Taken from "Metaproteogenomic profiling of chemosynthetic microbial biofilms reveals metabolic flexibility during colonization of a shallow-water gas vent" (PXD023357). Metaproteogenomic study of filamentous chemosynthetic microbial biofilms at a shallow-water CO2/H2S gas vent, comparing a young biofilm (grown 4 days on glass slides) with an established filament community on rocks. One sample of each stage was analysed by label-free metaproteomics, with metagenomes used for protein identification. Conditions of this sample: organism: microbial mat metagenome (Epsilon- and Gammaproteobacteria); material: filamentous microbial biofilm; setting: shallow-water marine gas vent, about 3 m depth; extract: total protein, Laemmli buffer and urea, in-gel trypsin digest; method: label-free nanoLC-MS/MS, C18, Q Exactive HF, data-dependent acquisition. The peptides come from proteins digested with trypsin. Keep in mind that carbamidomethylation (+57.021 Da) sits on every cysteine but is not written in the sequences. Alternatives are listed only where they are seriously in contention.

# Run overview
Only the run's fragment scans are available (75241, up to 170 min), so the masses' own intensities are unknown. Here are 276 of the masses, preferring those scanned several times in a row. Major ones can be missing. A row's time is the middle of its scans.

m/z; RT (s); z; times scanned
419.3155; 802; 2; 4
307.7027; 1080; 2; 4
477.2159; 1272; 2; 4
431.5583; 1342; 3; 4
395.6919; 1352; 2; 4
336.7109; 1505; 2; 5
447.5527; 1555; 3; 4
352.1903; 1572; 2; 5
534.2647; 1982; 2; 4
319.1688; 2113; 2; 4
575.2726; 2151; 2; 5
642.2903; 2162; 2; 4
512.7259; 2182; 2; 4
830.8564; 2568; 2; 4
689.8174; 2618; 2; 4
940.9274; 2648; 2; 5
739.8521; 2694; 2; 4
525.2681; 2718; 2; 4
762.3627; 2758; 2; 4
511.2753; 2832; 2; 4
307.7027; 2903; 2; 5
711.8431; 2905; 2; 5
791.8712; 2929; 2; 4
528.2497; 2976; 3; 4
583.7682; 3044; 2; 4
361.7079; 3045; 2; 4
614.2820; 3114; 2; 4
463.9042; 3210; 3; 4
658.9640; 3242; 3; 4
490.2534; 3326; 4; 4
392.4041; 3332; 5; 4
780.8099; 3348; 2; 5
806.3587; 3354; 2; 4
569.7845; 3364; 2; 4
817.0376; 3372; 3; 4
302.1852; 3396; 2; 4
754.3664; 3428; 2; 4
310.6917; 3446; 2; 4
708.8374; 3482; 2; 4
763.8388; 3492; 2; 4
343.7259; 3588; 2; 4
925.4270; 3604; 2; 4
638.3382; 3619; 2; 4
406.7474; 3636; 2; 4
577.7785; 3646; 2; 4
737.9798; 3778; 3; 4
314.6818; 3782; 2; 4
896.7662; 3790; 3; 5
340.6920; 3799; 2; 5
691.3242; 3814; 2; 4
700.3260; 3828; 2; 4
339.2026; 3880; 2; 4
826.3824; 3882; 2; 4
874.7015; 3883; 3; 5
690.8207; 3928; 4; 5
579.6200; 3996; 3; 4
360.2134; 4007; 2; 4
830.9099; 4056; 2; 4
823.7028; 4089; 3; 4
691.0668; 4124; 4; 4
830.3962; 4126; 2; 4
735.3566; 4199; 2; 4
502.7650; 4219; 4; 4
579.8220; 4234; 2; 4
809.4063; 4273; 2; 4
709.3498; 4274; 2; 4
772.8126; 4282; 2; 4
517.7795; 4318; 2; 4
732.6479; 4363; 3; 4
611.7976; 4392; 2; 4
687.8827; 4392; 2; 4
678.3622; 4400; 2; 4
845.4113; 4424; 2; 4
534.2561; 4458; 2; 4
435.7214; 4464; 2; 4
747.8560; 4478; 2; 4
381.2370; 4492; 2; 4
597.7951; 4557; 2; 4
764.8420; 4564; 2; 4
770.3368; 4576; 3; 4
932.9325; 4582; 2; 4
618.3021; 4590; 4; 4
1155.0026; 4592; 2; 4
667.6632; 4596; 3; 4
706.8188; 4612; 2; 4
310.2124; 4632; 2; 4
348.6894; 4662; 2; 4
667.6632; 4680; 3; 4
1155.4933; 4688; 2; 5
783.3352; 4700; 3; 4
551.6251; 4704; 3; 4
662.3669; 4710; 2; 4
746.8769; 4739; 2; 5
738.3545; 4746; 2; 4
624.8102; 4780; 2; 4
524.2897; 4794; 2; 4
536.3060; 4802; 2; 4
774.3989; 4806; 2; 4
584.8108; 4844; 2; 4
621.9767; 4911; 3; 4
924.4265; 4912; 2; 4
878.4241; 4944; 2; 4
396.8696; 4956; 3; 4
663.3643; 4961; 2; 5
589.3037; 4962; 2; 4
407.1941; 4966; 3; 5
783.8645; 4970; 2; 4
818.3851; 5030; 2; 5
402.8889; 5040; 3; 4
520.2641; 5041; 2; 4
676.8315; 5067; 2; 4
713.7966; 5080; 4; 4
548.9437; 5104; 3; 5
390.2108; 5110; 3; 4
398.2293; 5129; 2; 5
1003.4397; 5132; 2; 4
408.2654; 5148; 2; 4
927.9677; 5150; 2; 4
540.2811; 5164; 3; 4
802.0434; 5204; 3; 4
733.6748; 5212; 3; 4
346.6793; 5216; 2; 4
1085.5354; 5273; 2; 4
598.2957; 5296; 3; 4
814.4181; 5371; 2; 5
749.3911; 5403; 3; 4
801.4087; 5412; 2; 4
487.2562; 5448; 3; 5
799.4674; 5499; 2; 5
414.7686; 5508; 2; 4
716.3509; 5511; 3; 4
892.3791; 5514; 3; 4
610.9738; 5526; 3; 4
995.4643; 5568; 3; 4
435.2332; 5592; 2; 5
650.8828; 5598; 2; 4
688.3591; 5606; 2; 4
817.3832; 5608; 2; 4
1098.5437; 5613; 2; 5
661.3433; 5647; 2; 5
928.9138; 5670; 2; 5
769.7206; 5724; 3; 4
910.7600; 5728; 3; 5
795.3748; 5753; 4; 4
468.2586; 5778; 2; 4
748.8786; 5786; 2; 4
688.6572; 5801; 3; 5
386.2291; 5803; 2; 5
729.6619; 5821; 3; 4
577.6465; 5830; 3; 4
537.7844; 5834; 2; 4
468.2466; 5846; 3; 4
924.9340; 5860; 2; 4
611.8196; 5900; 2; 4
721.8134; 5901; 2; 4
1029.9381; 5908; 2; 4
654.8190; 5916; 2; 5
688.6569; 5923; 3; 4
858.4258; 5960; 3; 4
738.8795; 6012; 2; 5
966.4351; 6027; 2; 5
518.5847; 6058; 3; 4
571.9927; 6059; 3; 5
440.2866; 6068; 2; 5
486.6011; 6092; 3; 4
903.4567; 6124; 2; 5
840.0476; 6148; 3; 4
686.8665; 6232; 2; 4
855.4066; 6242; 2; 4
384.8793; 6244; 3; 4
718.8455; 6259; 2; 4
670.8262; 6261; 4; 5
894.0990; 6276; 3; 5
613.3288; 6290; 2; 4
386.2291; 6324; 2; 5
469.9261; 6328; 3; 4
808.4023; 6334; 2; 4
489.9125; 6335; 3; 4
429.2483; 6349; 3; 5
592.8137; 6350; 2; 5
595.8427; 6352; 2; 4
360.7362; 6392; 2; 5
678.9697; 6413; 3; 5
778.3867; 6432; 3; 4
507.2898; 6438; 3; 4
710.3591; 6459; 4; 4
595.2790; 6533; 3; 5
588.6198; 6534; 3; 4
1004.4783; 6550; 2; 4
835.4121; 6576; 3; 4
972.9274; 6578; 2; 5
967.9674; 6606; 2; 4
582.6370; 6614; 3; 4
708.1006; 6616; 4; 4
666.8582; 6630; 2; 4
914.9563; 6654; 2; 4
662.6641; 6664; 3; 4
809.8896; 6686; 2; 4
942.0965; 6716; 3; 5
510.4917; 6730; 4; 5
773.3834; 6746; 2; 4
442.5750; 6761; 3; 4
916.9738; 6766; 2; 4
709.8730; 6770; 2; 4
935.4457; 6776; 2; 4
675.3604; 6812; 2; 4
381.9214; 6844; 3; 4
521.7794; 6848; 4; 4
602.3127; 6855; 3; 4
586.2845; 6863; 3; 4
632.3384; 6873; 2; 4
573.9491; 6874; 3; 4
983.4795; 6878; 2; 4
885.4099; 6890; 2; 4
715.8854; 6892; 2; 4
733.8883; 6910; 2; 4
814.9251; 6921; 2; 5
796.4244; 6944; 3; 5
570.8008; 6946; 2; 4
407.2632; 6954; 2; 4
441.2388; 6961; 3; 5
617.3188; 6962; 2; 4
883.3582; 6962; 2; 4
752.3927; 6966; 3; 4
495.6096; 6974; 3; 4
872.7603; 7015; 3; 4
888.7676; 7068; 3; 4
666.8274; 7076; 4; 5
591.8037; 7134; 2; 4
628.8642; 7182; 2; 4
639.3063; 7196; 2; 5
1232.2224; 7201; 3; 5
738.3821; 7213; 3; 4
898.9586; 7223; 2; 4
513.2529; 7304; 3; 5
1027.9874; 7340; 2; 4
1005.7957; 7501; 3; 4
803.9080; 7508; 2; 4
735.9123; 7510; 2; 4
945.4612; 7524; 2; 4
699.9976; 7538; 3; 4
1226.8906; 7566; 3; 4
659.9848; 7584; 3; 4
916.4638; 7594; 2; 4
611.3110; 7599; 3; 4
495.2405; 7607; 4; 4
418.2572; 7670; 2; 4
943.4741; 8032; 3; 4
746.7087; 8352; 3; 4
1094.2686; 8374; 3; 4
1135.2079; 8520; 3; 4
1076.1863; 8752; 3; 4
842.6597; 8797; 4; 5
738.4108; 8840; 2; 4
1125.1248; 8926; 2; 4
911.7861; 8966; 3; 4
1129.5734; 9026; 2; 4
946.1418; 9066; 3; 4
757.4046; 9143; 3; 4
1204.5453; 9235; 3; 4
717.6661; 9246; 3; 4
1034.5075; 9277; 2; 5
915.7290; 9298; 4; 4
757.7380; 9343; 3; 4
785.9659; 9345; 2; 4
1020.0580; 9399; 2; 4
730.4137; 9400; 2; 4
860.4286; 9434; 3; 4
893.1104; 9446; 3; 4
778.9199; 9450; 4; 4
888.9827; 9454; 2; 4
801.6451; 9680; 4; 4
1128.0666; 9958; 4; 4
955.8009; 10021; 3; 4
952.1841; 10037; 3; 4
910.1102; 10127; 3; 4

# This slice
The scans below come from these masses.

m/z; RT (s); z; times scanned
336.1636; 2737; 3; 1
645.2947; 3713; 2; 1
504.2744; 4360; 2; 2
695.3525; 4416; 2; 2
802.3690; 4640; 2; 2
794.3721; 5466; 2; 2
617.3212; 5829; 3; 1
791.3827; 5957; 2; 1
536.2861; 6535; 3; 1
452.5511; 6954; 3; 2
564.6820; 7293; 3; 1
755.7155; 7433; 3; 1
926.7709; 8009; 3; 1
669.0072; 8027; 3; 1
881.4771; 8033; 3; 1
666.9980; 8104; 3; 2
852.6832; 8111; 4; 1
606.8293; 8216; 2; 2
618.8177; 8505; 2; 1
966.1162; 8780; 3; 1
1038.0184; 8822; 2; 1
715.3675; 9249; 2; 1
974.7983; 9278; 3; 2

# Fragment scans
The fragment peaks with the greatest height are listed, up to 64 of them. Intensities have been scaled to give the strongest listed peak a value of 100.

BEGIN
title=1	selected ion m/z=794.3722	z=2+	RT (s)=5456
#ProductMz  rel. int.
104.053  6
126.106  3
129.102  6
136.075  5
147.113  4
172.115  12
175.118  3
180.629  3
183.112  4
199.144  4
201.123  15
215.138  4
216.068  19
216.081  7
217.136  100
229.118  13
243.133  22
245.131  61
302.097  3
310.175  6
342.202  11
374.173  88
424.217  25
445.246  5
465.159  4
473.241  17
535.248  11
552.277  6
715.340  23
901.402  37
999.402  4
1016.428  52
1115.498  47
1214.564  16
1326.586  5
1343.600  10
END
Peak labels: 104.053 imm(M); 129.102 y(1)-H2O+; 136.075 imm(Y); 147.113 y(1)+; 199.144 internal VV; 201.123 internal EV-CO; 215.138 internal LE-CO; 217.136 a(2)+; 229.118 internal EV; 243.133 internal LE; 245.131 b(2)+; 302.097 internal DGE; 310.175 y(2)+; 342.202 internal LEV; 374.173 b(3)+; 424.217 y(3)+; 445.246 a(4)+; 465.159 internal DGEY; 473.241 b(4)+; 535.248 y(4)-NH3+; 552.277 y(4)+; 715.340 y(5)+; 901.402 y(7)+; 999.402 y(8)-NH3+; 1016.428 y(8)+; 1115.498 y(9)+; 1214.564 y(10)+; 1326.586 y(11)-NH3+; 1343.600 y(11)+
First choice: MLEVVDGEYQNYK
Chance of being right: 99%

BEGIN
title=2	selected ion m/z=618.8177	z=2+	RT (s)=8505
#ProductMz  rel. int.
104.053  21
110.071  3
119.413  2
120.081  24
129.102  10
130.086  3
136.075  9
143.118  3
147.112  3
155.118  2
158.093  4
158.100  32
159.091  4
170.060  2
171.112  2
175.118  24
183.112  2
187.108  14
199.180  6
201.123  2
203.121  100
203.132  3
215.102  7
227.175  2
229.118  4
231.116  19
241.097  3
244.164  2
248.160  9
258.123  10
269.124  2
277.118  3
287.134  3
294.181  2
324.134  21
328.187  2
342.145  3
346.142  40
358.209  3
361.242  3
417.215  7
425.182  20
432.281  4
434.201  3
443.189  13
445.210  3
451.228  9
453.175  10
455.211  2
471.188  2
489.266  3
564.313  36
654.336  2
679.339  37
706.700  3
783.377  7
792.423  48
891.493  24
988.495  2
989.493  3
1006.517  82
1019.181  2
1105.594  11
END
Peak labels: 104.053 imm(M); 120.081 imm(F); 158.093 y(1)-NH3+; 175.118 y(1)+; 187.108 internal VD-CO; 201.123 internal ID-CO; 203.121 a(2)+; 215.102 internal VD; 229.118 internal ID; 231.116 b(2)+; 277.118 internal FE; 287.134 y(2)-NH3+; 328.187 internal DVI; 346.142 b(3)+; 417.215 a(4)+; 434.201 y(3)-NH3+; 445.210 b(4)+; 451.228 y(3)+; 489.266 internal IDIF; 564.313 y(4)+; 679.339 y(5)+; 792.423 y(6)+; 891.493 y(7)+; 989.493 y(8)-NH3+; 1006.517 y(8)+; 1105.594 y(9)+
First choice: MVDVIDIFER
Chance of being right: 99%

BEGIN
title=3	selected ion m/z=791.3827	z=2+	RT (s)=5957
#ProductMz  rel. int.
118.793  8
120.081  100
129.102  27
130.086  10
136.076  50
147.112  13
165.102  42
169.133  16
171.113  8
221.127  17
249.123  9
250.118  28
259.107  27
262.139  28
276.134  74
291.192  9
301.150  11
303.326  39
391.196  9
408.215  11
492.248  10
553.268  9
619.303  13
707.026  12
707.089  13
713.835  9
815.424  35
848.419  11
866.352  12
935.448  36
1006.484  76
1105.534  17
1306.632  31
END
Peak labels: 120.081 imm(F); 129.102 y(1)-H2O+; 130.086 y(1)-NH3+; 147.112 y(1)+; 171.113 internal VA; 259.107 b(2)-NH3+; 262.139 y(2)+; 276.134 b(2)+; 301.150 internal NSV; 492.248 y(4)+; 848.419 y(7)+; 935.448 y(8)+; 1006.484 y(9)+; 1306.632 y(12)+
First choice: FQNSVASVQEMVDK
Chance of being right: 99%

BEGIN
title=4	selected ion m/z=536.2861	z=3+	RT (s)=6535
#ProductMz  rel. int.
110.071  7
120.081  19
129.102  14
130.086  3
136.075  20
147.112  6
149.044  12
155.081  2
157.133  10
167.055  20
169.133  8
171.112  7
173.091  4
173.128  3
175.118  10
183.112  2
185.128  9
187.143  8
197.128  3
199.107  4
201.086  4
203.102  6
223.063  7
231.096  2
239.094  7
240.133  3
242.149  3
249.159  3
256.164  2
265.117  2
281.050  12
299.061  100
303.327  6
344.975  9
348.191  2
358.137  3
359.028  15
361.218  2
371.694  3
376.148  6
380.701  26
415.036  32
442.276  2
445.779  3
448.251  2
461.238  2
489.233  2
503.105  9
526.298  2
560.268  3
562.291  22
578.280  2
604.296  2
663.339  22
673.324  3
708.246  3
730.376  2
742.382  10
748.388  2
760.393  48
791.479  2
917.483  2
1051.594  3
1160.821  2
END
Peak labels: 136.075 imm(Y); 203.102 a(2)+; 231.096 b(2)+; 242.149 internal ALG; 348.191 internal YIA; 361.218 y(3)+; 371.694 y(7)-H2O++; 376.148 b(3)-H2O+; 380.701 y(7)++; 448.251 y(4)+; 489.233 b(4)-H2O+; 560.268 b(5)-H2O+; 562.291 y(5)+; 578.280 b(5)+; 663.339 y(6)+; 730.376 b(7)-H2O+; 742.382 y(7)-H2O+; 748.388 b(7)+; 760.393 y(7)+
First choice: ETYIALGVPTNSTAR(me)
Chance of being right: 40%

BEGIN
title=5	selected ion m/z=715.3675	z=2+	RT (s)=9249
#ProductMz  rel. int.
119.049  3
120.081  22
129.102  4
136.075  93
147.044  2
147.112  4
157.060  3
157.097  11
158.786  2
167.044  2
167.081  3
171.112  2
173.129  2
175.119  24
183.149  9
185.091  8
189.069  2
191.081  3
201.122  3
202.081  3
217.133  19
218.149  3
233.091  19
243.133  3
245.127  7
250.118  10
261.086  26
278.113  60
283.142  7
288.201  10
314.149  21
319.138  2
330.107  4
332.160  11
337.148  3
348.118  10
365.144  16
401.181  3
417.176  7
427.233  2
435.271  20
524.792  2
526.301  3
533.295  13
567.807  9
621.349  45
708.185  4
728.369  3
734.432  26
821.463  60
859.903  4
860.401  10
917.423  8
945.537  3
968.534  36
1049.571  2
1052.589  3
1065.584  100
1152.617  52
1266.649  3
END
Peak labels: 120.081 imm(F); 136.075 imm(Y); 157.097 internal SP-CO; 167.081 internal SP-H2O; 173.129 internal SL-CO; 175.119 y(1)+; 185.091 internal SP; 201.122 internal SL; 202.081 internal NS; 217.133 internal PF-CO; 245.127 internal PF; 250.118 a(2)+; 261.086 b(2)-NH3+; 278.113 b(2)+; 288.201 y(2)+; 314.149 internal SPF-H2O; 332.160 internal SPF; 337.148 a(3)+; 348.118 b(3)-NH3+; 365.144 b(3)+; 435.271 y(3)+; 533.295 y(8)++; 567.807 y(9)-H2O++; 621.349 y(4)+; 734.432 y(5)+; 821.463 y(6)+; 968.534 y(7)+; 1065.584 y(8)+; 1152.617 y(9)+; 1266.649 y(10)+
First choice: YNSPFSLWFLR
Chance of being right: 99%

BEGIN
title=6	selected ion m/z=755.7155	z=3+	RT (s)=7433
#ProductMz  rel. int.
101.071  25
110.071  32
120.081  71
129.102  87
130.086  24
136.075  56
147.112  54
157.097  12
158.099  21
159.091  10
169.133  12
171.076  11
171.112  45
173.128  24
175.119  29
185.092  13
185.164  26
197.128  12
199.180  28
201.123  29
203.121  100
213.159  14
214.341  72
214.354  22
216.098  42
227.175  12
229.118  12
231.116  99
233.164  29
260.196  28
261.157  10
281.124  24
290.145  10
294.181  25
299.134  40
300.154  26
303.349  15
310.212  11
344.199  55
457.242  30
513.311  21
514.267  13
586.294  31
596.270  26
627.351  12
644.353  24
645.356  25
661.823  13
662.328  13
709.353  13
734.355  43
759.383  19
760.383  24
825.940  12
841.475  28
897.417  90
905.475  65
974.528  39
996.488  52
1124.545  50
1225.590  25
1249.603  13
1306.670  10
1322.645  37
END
Peak labels: 129.102 y(1)-H2O+; 130.086 y(1)-NH3+; 136.075 imm(Y); 147.112 y(1)+; 260.196 y(2)+; 281.124 internal PSN-H2O; 299.134 internal PSN; 344.199 b(3)+; 627.351 b(6)-H2O+; 661.823 y(12)++; 662.328 y(12)++ iso1; 734.355 y(6)+; 897.417 y(7)+; 996.488 y(8)+; 1124.545 y(10)+; 1225.590 y(11)+; 1322.645 y(12)+
First choice: MLVLTSPSNPTGAVYSEEELK
Chance of being right: 98%

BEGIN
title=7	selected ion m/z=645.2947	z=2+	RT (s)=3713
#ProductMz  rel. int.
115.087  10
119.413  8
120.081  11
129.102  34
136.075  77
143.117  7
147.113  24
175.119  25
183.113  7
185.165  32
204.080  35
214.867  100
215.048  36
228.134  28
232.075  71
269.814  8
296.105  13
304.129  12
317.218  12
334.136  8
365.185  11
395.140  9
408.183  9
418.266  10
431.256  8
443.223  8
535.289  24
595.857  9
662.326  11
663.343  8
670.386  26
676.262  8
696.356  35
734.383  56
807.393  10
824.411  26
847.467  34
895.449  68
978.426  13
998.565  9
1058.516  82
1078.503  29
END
Peak labels: 129.102 y(1)-H2O+; 136.075 imm(Y); 147.113 y(1)+; 204.080 a(2)+; 232.075 b(2)+; 317.218 y(3)+; 395.140 b(3)+; 418.266 y(4)+; 696.356 y(6)+; 807.393 y(7)-NH3+; 824.411 y(7)+; 895.449 y(8)+; 1058.516 y(9)+
First choice: ACYAQDYTGLK
Chance of being right: 99%

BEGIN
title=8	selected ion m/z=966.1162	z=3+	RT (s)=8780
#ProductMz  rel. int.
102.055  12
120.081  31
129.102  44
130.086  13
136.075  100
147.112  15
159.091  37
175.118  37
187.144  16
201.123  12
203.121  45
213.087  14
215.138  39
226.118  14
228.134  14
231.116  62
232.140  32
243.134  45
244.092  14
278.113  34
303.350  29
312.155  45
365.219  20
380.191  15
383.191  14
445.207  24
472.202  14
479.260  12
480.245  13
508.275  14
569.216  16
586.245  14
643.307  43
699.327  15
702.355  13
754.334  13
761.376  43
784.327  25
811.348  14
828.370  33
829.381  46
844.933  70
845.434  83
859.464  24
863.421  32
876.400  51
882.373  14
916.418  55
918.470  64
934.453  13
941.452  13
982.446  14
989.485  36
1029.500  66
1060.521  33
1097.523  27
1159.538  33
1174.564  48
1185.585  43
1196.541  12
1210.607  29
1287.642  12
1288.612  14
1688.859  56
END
Peak labels: nothing assigned
First choice: unknown

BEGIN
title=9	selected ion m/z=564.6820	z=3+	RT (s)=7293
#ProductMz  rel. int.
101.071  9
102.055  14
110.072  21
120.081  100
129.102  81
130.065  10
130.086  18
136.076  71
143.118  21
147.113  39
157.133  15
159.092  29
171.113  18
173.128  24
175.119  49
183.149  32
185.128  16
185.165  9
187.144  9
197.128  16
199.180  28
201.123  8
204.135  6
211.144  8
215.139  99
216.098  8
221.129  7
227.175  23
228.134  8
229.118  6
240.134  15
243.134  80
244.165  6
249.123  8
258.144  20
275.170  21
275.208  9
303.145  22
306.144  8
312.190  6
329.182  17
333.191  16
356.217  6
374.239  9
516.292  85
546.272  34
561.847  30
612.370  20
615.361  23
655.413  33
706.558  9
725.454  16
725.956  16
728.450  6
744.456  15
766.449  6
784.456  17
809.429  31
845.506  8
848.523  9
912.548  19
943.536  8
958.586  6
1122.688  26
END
Peak labels: 101.071 imm(Q); 102.055 imm(E); 129.102 y(1)-H2O+; 130.086 y(1)-NH3+; 147.113 y(1)+; 215.139 a(2)+; 243.134 b(2)+; 258.144 y(2)-NH3+; 275.170 y(2)+; 312.190 internal LTP; 329.182 y(3)-NH3+; 356.217 b(3)+; 561.847 y(10)++; 612.370 y(11)++; 655.413 y(6)+; 725.454 y(13)++; 725.956 y(13)++ iso1; 766.449 y(7)-H2O+; 784.456 y(7)+; 912.548 y(8)+; 1122.688 y(10)+
First choice: IEILTPIKEPVLAQK
Chance of being right: 99%

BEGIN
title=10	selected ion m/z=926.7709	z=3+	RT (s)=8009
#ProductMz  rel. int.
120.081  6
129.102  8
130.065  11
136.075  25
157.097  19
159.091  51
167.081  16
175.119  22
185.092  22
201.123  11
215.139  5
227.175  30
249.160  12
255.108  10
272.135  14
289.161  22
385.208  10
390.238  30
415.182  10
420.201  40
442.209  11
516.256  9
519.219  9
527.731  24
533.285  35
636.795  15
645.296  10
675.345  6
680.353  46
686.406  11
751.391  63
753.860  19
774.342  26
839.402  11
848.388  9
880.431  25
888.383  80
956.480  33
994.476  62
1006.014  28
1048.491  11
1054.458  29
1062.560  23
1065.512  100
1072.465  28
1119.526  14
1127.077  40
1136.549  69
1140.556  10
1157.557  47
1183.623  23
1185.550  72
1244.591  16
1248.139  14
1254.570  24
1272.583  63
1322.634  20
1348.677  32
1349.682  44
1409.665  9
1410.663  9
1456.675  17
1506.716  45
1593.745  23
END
Peak labels: 120.081 imm(F); 157.097 internal PS-CO; 159.091 imm(W); 167.081 internal PS-H2O; 175.119 y(1)+; 185.092 internal PS; 201.123 internal SI; 255.108 b(2)-NH3+; 272.135 b(2)+; 289.161 y(2)+; 385.208 internal PSIS; 420.201 y(3)+; 442.209 internal PSWA; 516.256 b(4)+; 527.731 b(9)-H2O++; 533.285 y(4)+; 636.795 b(11)++; 645.296 b(5)+; 680.353 y(5)+; 751.391 y(6)+; 753.860 y(13)++; 774.342 b(6)+; 848.388 b(15)-H2O++; 880.431 y(7)+; 888.383 b(7)+; 994.476 y(8)+; 1048.491 y(9)-NH3+; 1054.458 b(9)-H2O+; 1065.512 y(9)+; 1072.465 b(9)+; 1119.526 y(10)-NH3+; 1136.549 y(10)+; 1157.557 a(10)+; 1185.550 b(10)+; 1244.591 a(11)+; 1254.570 b(11)-H2O+; 1272.583 b(11)+; 1322.634 y(11)+; 1409.665 y(12)+; 1410.663 y(12)+ iso1; 1456.675 b(13)+; 1506.716 y(13)+; 1593.745 y(14)+
First choice: DRPFEENPSISPSWAANEAFIMNR
Chance of being right: 99%

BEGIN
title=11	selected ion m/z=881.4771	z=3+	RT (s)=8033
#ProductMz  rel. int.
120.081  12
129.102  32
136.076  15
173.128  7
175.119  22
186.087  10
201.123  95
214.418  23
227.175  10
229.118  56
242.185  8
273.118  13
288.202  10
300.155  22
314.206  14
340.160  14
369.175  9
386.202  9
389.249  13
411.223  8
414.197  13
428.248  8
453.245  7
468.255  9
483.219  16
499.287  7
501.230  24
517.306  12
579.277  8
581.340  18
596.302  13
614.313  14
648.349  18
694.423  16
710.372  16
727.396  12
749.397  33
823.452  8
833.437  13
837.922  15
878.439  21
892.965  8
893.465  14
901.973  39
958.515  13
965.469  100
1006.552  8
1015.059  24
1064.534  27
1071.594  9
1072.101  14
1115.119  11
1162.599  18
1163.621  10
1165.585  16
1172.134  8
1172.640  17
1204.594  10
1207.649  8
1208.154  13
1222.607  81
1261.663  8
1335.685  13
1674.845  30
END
Peak labels: 175.119 y(1)+; 186.087 internal AN; 201.123 a(2)+; 227.175 internal IL; 229.118 b(2)+; 242.185 internal IK; 273.118 internal ANS; 288.202 y(2)+; 300.155 b(3)+; 314.206 internal SIL; 340.160 internal PNQ; 386.202 a(4)+; 389.249 y(3)+; 414.197 b(4)+; 428.248 internal NSIL; 453.245 internal PNQI; 468.255 internal KPNQ; 483.219 b(5)-H2O+; 501.230 b(5)+; 517.306 y(4)+; 596.302 b(6)-H2O+; 614.313 b(6)+; 648.349 y(5)+; 710.372 b(7)-NH3+; 727.396 b(7)+; 749.397 y(6)+; 823.452 b(8)-NH3+; 837.922 y(15)++; 878.439 y(7)+; 892.965 y(16)-H2O++; 893.465 y(16)-NH3++; 901.973 y(16)++; 958.515 y(17)++; 965.469 y(8)+; 1006.552 y(18)-NH3++; 1015.059 y(18)++; 1064.534 y(9)+; 1071.594 y(19)++; 1072.101 y(19)++ iso1; 1115.119 y(20)++; 1163.621 y(21)-NH3++; 1165.585 y(10)+; 1172.134 y(21)++; 1172.640 y(21)++ iso1; 1204.594 y(11)-H2O+; 1207.649 y(22)++; 1208.154 y(22)++ iso1; 1222.607 y(11)+; 1335.685 y(12)+; 1674.845 y(15)+
First choice: DIANSILIKPNQIGTVSETMQTIR
Chance of being right: 99%

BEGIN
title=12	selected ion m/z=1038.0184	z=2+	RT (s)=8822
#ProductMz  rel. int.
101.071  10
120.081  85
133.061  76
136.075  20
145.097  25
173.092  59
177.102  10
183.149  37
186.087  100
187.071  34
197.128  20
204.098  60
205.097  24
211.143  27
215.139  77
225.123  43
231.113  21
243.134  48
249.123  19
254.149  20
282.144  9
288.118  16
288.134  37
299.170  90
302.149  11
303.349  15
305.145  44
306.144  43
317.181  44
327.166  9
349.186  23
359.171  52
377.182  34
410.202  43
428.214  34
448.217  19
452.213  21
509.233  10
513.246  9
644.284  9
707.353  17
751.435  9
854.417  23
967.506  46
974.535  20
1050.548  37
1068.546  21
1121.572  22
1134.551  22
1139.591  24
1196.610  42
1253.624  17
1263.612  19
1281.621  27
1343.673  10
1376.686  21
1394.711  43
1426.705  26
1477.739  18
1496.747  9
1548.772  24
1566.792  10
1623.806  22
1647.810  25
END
Peak labels: 101.071 imm(Q); 120.081 imm(F); 133.061 y(1)+; 145.097 internal TA-CO; 173.092 internal TA; 177.102 internal GF-CO; 183.149 internal PI-CO; 186.087 y(2)-H2O+; 187.071 y(2)-NH3+; 204.098 y(2)+; 205.097 internal GF; 211.143 internal PI; 215.139 a(2)+; 225.123 b(2)-H2O+; 231.113 internal FT-H2O; 243.134 b(2)+; 249.123 internal FT; 282.144 b(3)-H2O+; 288.118 y(3)-NH3+; 288.134 internal GFT-H2O; 299.170 internal LGQ; 305.145 y(3)+; 306.144 internal GFT; 377.182 internal TAGF; 410.202 b(4)-H2O+; 428.214 b(4)+; 452.213 y(4)+; 509.233 y(5)+; 513.246 internal HDFL; 707.353 internal PIIMHD; 751.435 b(7)+; 1134.551 b(10)+; 1263.612 b(11)-H2O+; 1281.621 b(11)+; 1376.686 b(12)-H2O+; 1394.711 b(12)+; 1477.739 b(13)-H2O+; 1548.772 b(14)-H2O+; 1566.792 b(14)+; 1623.806 b(15)+; 1647.810 y(15)+
First choice: ELGQPIIMHDFLTAGFTAN
Chance of being right: 99%

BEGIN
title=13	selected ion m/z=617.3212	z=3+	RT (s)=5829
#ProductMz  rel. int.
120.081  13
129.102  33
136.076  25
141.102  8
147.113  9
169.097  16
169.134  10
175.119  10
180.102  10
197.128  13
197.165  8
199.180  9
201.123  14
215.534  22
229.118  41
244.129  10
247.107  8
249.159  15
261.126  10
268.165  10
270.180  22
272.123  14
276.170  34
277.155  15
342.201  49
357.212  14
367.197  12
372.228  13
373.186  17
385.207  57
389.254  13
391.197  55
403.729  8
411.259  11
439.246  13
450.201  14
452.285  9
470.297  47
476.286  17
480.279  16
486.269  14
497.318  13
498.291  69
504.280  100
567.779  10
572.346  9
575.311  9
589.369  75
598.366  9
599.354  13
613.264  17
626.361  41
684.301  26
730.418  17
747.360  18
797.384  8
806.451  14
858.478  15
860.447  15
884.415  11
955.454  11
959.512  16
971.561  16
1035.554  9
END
Peak labels: 129.102 y(1)-H2O+; 136.076 imm(Y); 147.113 y(1)+; 244.129 y(2)-H2O+; 403.729 b(7)-H2O++; 439.246 b(8)-H2O++; 450.201 y(4)+; 497.318 b(4)+; 575.311 b(11)-NH3++; 598.366 a(5)+; 613.264 y(5)+; 626.361 b(5)+; 684.301 y(6)+; 797.384 y(7)+; 806.451 b(7)-H2O+; 884.415 y(8)+; 955.454 y(9)+; 1035.554 b(10)-H2O+
First choice: RIINEPTAASLAYGMDK
Chance of being right: 99%

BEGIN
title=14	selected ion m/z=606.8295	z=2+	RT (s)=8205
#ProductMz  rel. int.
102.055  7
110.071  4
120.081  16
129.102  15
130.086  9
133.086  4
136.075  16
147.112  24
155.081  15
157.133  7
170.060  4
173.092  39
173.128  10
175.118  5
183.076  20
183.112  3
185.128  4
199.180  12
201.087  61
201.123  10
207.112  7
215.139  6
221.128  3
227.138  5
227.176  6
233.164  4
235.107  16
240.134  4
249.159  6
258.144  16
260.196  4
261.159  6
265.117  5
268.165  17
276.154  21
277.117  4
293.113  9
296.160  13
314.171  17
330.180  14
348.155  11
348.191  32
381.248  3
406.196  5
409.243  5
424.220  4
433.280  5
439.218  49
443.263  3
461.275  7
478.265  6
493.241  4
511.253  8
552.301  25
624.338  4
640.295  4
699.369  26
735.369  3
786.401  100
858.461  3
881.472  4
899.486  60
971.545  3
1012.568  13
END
Peak labels: 102.055 a(1)+; 120.081 imm(F); 129.102 y(1)-H2O+; 130.086 y(1)-NH3+; 136.075 imm(Y); 147.112 y(1)+; 157.133 internal AI-CO; 173.092 a(2)+; 173.128 internal LS-CO; 183.076 b(2)-H2O+; 183.112 internal LS-H2O; 185.128 internal AI; 199.180 internal IL-CO; 201.087 b(2)+; 201.123 internal LS; 207.112 internal SF-CO; 227.176 internal IL; 233.164 internal FL-CO; 235.107 internal SF; 258.144 y(2)-H2O+; 261.159 internal FL; 265.117 internal YE-CO; 276.154 y(2)+; 293.113 internal YE; 296.160 b(3)-H2O+; 314.171 b(3)+; 330.180 internal LSF-H2O; 348.191 internal LSF; 406.196 internal LYE; 409.243 b(4)-H2O+; 424.220 internal FLY; 439.218 y(3)+; 461.275 internal ILSF; 511.253 internal SFLY; 552.301 y(4)+; 699.369 y(5)+; 786.401 y(6)+; 881.472 y(7)-H2O+; 899.486 y(7)+; 1012.568 y(8)+
First choice: EAILSFLYEK
Chance of being right: 99%

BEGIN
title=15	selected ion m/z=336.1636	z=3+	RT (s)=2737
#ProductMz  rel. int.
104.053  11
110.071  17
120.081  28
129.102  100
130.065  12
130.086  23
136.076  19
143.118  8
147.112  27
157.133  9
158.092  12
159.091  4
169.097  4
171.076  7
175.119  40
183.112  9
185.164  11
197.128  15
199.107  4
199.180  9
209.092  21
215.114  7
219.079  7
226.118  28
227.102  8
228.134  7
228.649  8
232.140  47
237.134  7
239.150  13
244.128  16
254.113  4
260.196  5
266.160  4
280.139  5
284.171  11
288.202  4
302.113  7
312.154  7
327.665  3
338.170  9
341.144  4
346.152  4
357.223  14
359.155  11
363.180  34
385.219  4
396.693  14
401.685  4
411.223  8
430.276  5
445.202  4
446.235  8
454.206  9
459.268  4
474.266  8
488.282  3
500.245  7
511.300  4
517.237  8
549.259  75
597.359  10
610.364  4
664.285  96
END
Peak labels: 104.053 imm(M); 158.092 y(1)-NH3+; 159.091 imm(W); 175.119 y(1)+; 215.114 y(2)-NH3+; 232.140 y(2)+; 346.152 y(3)-NH3+; 359.155 internal DKD; 363.180 y(3)+; 396.693 y(6)++; 445.202 y(7)-H2O++; 454.206 y(7)++; 549.259 y(4)+; 664.285 y(5)+
First choice: VDKDWMGR
Chance of being right: 99%

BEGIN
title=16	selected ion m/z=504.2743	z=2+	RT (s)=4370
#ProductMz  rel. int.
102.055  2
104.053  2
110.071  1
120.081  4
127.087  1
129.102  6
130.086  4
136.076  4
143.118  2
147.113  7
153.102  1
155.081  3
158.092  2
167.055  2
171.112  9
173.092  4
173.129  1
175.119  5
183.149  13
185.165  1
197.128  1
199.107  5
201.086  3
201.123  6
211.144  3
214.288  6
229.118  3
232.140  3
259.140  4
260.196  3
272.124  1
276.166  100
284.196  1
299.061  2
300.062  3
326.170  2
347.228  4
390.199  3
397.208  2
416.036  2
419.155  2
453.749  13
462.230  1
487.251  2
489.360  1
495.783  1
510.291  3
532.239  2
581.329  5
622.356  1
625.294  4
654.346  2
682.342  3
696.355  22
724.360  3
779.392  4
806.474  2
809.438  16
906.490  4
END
Peak labels: 120.081 imm(F); 129.102 y(1)-H2O+; 130.086 y(1)-NH3+; 147.113 y(1)+; 171.112 a(2)+; 199.107 b(2)+; 284.196 a(3)+; 326.170 internal PID; 453.749 y(8)++; 581.329 y(5)+; 696.355 y(6)+; 809.438 y(7)+; 906.490 y(8)+
First choice: TPIDSTVFK
Chance of being right: 98%

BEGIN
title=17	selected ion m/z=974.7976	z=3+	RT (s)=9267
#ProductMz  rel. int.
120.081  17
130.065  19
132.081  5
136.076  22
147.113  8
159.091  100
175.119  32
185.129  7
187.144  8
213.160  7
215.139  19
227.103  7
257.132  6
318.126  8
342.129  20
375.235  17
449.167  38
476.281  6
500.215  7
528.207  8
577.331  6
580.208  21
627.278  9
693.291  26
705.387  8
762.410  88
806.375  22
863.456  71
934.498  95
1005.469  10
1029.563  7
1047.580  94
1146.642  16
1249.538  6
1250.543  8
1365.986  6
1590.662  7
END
Peak labels: 159.091 imm(W); 185.129 internal IA; 213.160 internal VI; 227.103 internal EP; 318.126 internal MW; 342.129 internal DEP; 375.235 y(3)+; 449.167 b(3)+; 476.281 y(4)+; 528.207 internal PEDW; 577.331 y(5)+; 580.208 b(4)+; 627.278 internal PEDWV; 693.291 b(5)+; 705.387 y(6)+; 762.410 y(7)+; 806.375 b(6)+; 863.456 y(8)+; 934.498 y(9)+; 1005.469 b(8)+; 1029.563 y(10)-H2O+; 1047.580 y(10)+; 1146.642 y(11)+; 1249.538 b(10)+; 1250.543 b(10)+ iso1; 1590.662 b(13)+
First choice: MMWMILQADEPEDWVIATGQTTSVR(me)
Chance of being right: 55%

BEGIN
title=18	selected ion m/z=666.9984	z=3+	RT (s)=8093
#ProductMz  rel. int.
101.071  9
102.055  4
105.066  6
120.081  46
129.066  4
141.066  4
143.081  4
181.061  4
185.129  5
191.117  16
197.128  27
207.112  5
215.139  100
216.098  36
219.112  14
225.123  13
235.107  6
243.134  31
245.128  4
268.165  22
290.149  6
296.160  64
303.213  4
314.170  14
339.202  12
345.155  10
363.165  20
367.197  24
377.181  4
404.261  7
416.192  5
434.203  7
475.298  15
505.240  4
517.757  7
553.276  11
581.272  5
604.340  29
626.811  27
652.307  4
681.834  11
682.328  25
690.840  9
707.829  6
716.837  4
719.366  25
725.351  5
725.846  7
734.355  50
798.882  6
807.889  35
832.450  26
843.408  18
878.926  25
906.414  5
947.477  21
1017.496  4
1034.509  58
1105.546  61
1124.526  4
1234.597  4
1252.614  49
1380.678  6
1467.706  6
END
Peak labels: 101.071 imm(Q); 102.055 a(1)+; 120.081 imm(F); 143.081 internal AA; 185.129 internal LA; 191.117 internal AF-CO; 207.112 internal FS-CO; 215.139 a(2)+; 216.098 internal SQ; 219.112 internal AF; 225.123 b(2)-H2O+; 235.107 internal FS; 243.134 b(2)+; 290.149 internal AAF; 296.160 b(3)-H2O+; 303.213 y(2)+; 314.170 b(3)+; 345.155 internal FSQ-H2O; 363.165 internal FSQ; 367.197 b(4)-H2O+; 377.181 internal AAFS; 404.261 y(3)+; 434.203 internal AFSQ; 475.298 y(4)+; 517.757 y(9)++; 553.276 y(10)++; 604.340 y(5)+; 626.811 y(11)++; 681.834 y(12)-H2O++; 682.328 y(12)-NH3++; 690.840 y(12)++; 719.366 y(6)+; 725.351 y(13)-H2O++; 725.846 y(13)-NH3++; 734.355 y(13)++; 798.882 y(14)-H2O++; 807.889 y(14)++; 832.450 y(7)+; 843.408 y(15)++; 878.926 y(16)++; 947.477 y(8)+; 1034.509 y(9)+; 1105.546 y(10)+; 1234.597 y(11)-H2O+; 1252.614 y(11)+; 1380.678 y(12)+; 1467.706 y(13)+
First choice: ELAAFSQFASDLDEATRK
Chance of being right: 99%

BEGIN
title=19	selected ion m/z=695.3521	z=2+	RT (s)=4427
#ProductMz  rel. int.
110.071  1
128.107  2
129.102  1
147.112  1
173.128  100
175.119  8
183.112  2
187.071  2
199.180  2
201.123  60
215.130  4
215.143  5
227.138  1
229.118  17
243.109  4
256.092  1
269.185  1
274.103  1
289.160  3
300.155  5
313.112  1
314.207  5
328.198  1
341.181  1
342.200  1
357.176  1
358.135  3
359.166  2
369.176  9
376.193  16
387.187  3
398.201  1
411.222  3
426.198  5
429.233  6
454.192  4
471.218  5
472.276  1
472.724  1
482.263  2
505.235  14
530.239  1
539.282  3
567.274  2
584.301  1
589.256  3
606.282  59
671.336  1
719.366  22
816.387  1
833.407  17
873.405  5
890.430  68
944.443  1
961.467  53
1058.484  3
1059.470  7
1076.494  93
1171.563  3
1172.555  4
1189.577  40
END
Peak labels: 173.128 a(2)+; 175.119 y(1)+; 183.112 b(2)-H2O+; 187.071 internal DA; 201.123 b(2)+; 229.118 internal ID; 243.109 internal AGN; 289.160 y(2)+; 300.155 internal IDA; 314.207 b(3)+; 342.200 internal IID; 357.176 internal IDAG; 358.135 internal DAGN; 359.166 y(3)-NH3+; 376.193 y(3)+; 411.222 b(4)-H2O+; 429.233 b(4)+; 472.724 y(9)-NH3++; 482.263 b(5)-H2O+; 505.235 y(4)+; 530.239 y(10)-NH3++; 539.282 b(6)-H2O+; 589.256 y(5)-NH3+; 606.282 y(5)+; 671.336 b(7)+; 719.366 y(6)+; 816.387 y(7)-NH3+; 833.407 y(7)+; 873.405 y(8)-NH3+; 890.430 y(8)+; 944.443 y(9)-NH3+; 961.467 y(9)+; 1058.484 y(10)-H2O+; 1059.470 y(10)-NH3+; 1076.494 y(10)+; 1171.563 y(11)-H2O+; 1172.555 y(11)-NH3+; 1189.577 y(11)+
First choice: SIIDAGNITESNR
Chance of being right: 99%

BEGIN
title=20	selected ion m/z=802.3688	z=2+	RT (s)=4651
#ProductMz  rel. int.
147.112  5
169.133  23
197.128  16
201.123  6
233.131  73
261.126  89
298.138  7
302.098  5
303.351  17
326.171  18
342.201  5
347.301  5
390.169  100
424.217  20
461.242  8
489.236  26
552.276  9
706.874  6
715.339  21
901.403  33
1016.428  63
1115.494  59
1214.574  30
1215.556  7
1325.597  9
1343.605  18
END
Compared with scan 1, the neutral mass is about 15.99 Da heavier. Shared peaks include that scan's y(3)+, y(4)+, y(5)+, y(7)+, y(8)+, y(9)+, y(10)+ and y(11)+. Moved by the same mass: scan 1's b(2)+ to 261.126, b(3)+ to 390.169, b(4)+ to 489.236.
Peak labels: 147.112 y(1)+; 197.128 b(2)-CH4SO+; 233.131 a(2)+; 261.126 b(2)+; 302.098 internal DGE; 326.171 b(3)-CH4SO+; 342.201 internal LEV; 390.169 b(3)+; 424.217 y(3)+; 461.242 a(4)+; 489.236 b(4)+; 552.276 y(4)+; 715.339 y(5)+; 901.403 y(7)+; 1016.428 y(8)+; 1115.494 y(9)+; 1214.574 y(10)+; 1325.597 y(11)-H2O+; 1343.605 y(11)+
First choice: M(ox)LEVVDGEYQNYK
Chance of being right: 99%

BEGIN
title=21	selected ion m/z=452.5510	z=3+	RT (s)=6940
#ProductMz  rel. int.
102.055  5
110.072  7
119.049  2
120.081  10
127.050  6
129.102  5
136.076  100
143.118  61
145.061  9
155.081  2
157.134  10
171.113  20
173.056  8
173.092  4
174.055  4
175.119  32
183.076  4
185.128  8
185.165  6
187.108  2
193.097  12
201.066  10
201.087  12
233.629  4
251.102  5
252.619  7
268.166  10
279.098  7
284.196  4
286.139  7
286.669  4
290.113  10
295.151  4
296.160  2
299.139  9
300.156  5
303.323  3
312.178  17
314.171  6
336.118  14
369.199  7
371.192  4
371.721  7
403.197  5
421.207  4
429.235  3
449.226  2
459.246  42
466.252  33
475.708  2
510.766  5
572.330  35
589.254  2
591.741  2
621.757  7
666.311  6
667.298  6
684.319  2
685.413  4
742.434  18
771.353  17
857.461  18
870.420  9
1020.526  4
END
Peak labels: 110.072 imm(H); 120.081 imm(F); 136.076 imm(Y); 143.118 internal GL-CO; 145.061 a(2)+; 171.113 internal GL; 173.056 b(2)+; 175.119 y(1)+; 251.102 internal YD-CO; 279.098 internal YD; 284.196 internal GLI; 286.139 internal DGL; 286.669 y(4)++; 295.151 y(2)-NH3+; 312.178 y(2)+; 336.118 b(3)+; 371.721 y(6)++; 429.235 y(7)++; 459.246 y(3)+; 510.766 y(8)++; 572.330 y(4)+; 685.413 y(5)+; 742.434 y(6)+; 857.461 y(7)+; 1020.526 y(8)+
First choice: DGYYDGLIFHR
Chance of being right: 99%

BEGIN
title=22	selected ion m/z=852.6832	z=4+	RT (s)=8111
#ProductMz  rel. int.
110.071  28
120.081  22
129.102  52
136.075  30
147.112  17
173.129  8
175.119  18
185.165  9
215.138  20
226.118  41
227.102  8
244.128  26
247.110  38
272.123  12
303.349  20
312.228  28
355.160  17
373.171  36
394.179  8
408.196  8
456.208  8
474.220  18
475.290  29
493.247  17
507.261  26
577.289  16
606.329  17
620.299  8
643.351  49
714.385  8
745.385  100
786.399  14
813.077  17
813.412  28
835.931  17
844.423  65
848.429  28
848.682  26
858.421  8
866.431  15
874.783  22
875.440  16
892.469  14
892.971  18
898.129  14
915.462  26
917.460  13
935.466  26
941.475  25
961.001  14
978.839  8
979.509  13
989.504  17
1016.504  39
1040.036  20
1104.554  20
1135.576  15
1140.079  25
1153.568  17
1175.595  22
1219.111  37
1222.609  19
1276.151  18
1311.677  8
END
Peak labels: 110.071 imm(H); 120.081 imm(F); 175.119 y(1)+; 215.138 internal TI; 226.118 b(2)-H2O+; 227.102 b(2)-NH3+; 244.128 b(2)+; 272.123 internal EAA; 355.160 b(3)-H2O+; 373.171 b(3)+; 456.208 b(4)-H2O+; 474.220 b(4)+; 577.289 y(11)++; 643.351 y(6)+; 714.385 y(7)+; 786.399 y(15)++; 813.077 y(24)+++; 813.412 y(24)+++ iso1; 835.931 y(16)++; 848.429 precursor-NH3++++; 848.682 precursor-NH3++++ iso1; 858.421 b(8)+; 892.469 y(17)++; 892.971 y(17)++ iso1; 898.129 y(27)+++; 915.462 y(9)+; 961.001 y(18)++; 978.839 y(29)+++; 989.504 y(19)++; 1016.504 y(10)+; 1040.036 y(20)++; 1104.554 y(21)++; 1140.079 y(22)++; 1153.568 y(11)+; 1175.595 y(23)++; 1219.111 y(24)++
First choice: DKETIEAALSAAETGHLVFGTLHTNSAPGTVNR
Chance of being right: 99%

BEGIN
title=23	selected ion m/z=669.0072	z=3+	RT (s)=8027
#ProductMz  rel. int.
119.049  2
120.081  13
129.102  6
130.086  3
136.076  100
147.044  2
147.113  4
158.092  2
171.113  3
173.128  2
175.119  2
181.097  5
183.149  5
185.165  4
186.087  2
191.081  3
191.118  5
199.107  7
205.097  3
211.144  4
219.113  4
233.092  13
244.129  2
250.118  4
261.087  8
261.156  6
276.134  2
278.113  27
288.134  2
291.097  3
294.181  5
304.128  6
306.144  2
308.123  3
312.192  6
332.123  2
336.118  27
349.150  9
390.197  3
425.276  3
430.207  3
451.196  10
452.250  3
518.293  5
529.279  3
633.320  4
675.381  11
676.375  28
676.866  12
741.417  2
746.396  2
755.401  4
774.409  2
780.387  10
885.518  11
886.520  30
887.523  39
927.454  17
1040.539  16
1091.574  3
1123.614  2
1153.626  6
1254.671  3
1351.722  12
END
Peak labels: nothing assigned
First choice: unknown

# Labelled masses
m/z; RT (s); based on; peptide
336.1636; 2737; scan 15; VDKDWMGR
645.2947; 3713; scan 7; ACYAQDYTGLK
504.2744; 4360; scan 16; TPIDSTVFK
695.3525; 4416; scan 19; SIIDAGNITESNR
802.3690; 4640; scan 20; M(ox)LEVVDGEYQNYK
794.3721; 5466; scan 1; MLEVVDGEYQNYK
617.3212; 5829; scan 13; RIINEPTAASLAYGMDK
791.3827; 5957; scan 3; FQNSVASVQEMVDK
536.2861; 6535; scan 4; ETYIALGVPTNSTAR(me) (only a guess)
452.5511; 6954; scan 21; DGYYDGLIFHR
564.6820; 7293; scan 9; IEILTPIKEPVLAQK
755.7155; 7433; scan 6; MLVLTSPSNPTGAVYSEEELK
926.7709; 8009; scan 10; DRPFEENPSISPSWAANEAFIMNR
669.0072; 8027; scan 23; unlabelled
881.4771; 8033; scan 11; DIANSILIKPNQIGTVSETMQTIR
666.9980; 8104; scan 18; ELAAFSQFASDLDEATRK
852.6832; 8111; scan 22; DKETIEAALSAAETGHLVFGTLHTNSAPGTVNR
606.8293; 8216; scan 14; EAILSFLYEK
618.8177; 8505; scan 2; MVDVIDIFER
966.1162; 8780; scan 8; unlabelled
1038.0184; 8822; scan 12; ELGQPIIMHDFLTAGFTAN
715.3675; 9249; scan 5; YNSPFSLWFLR
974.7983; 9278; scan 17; MMWMILQADEPEDWVIATGQTTSVR(me) (uncertain)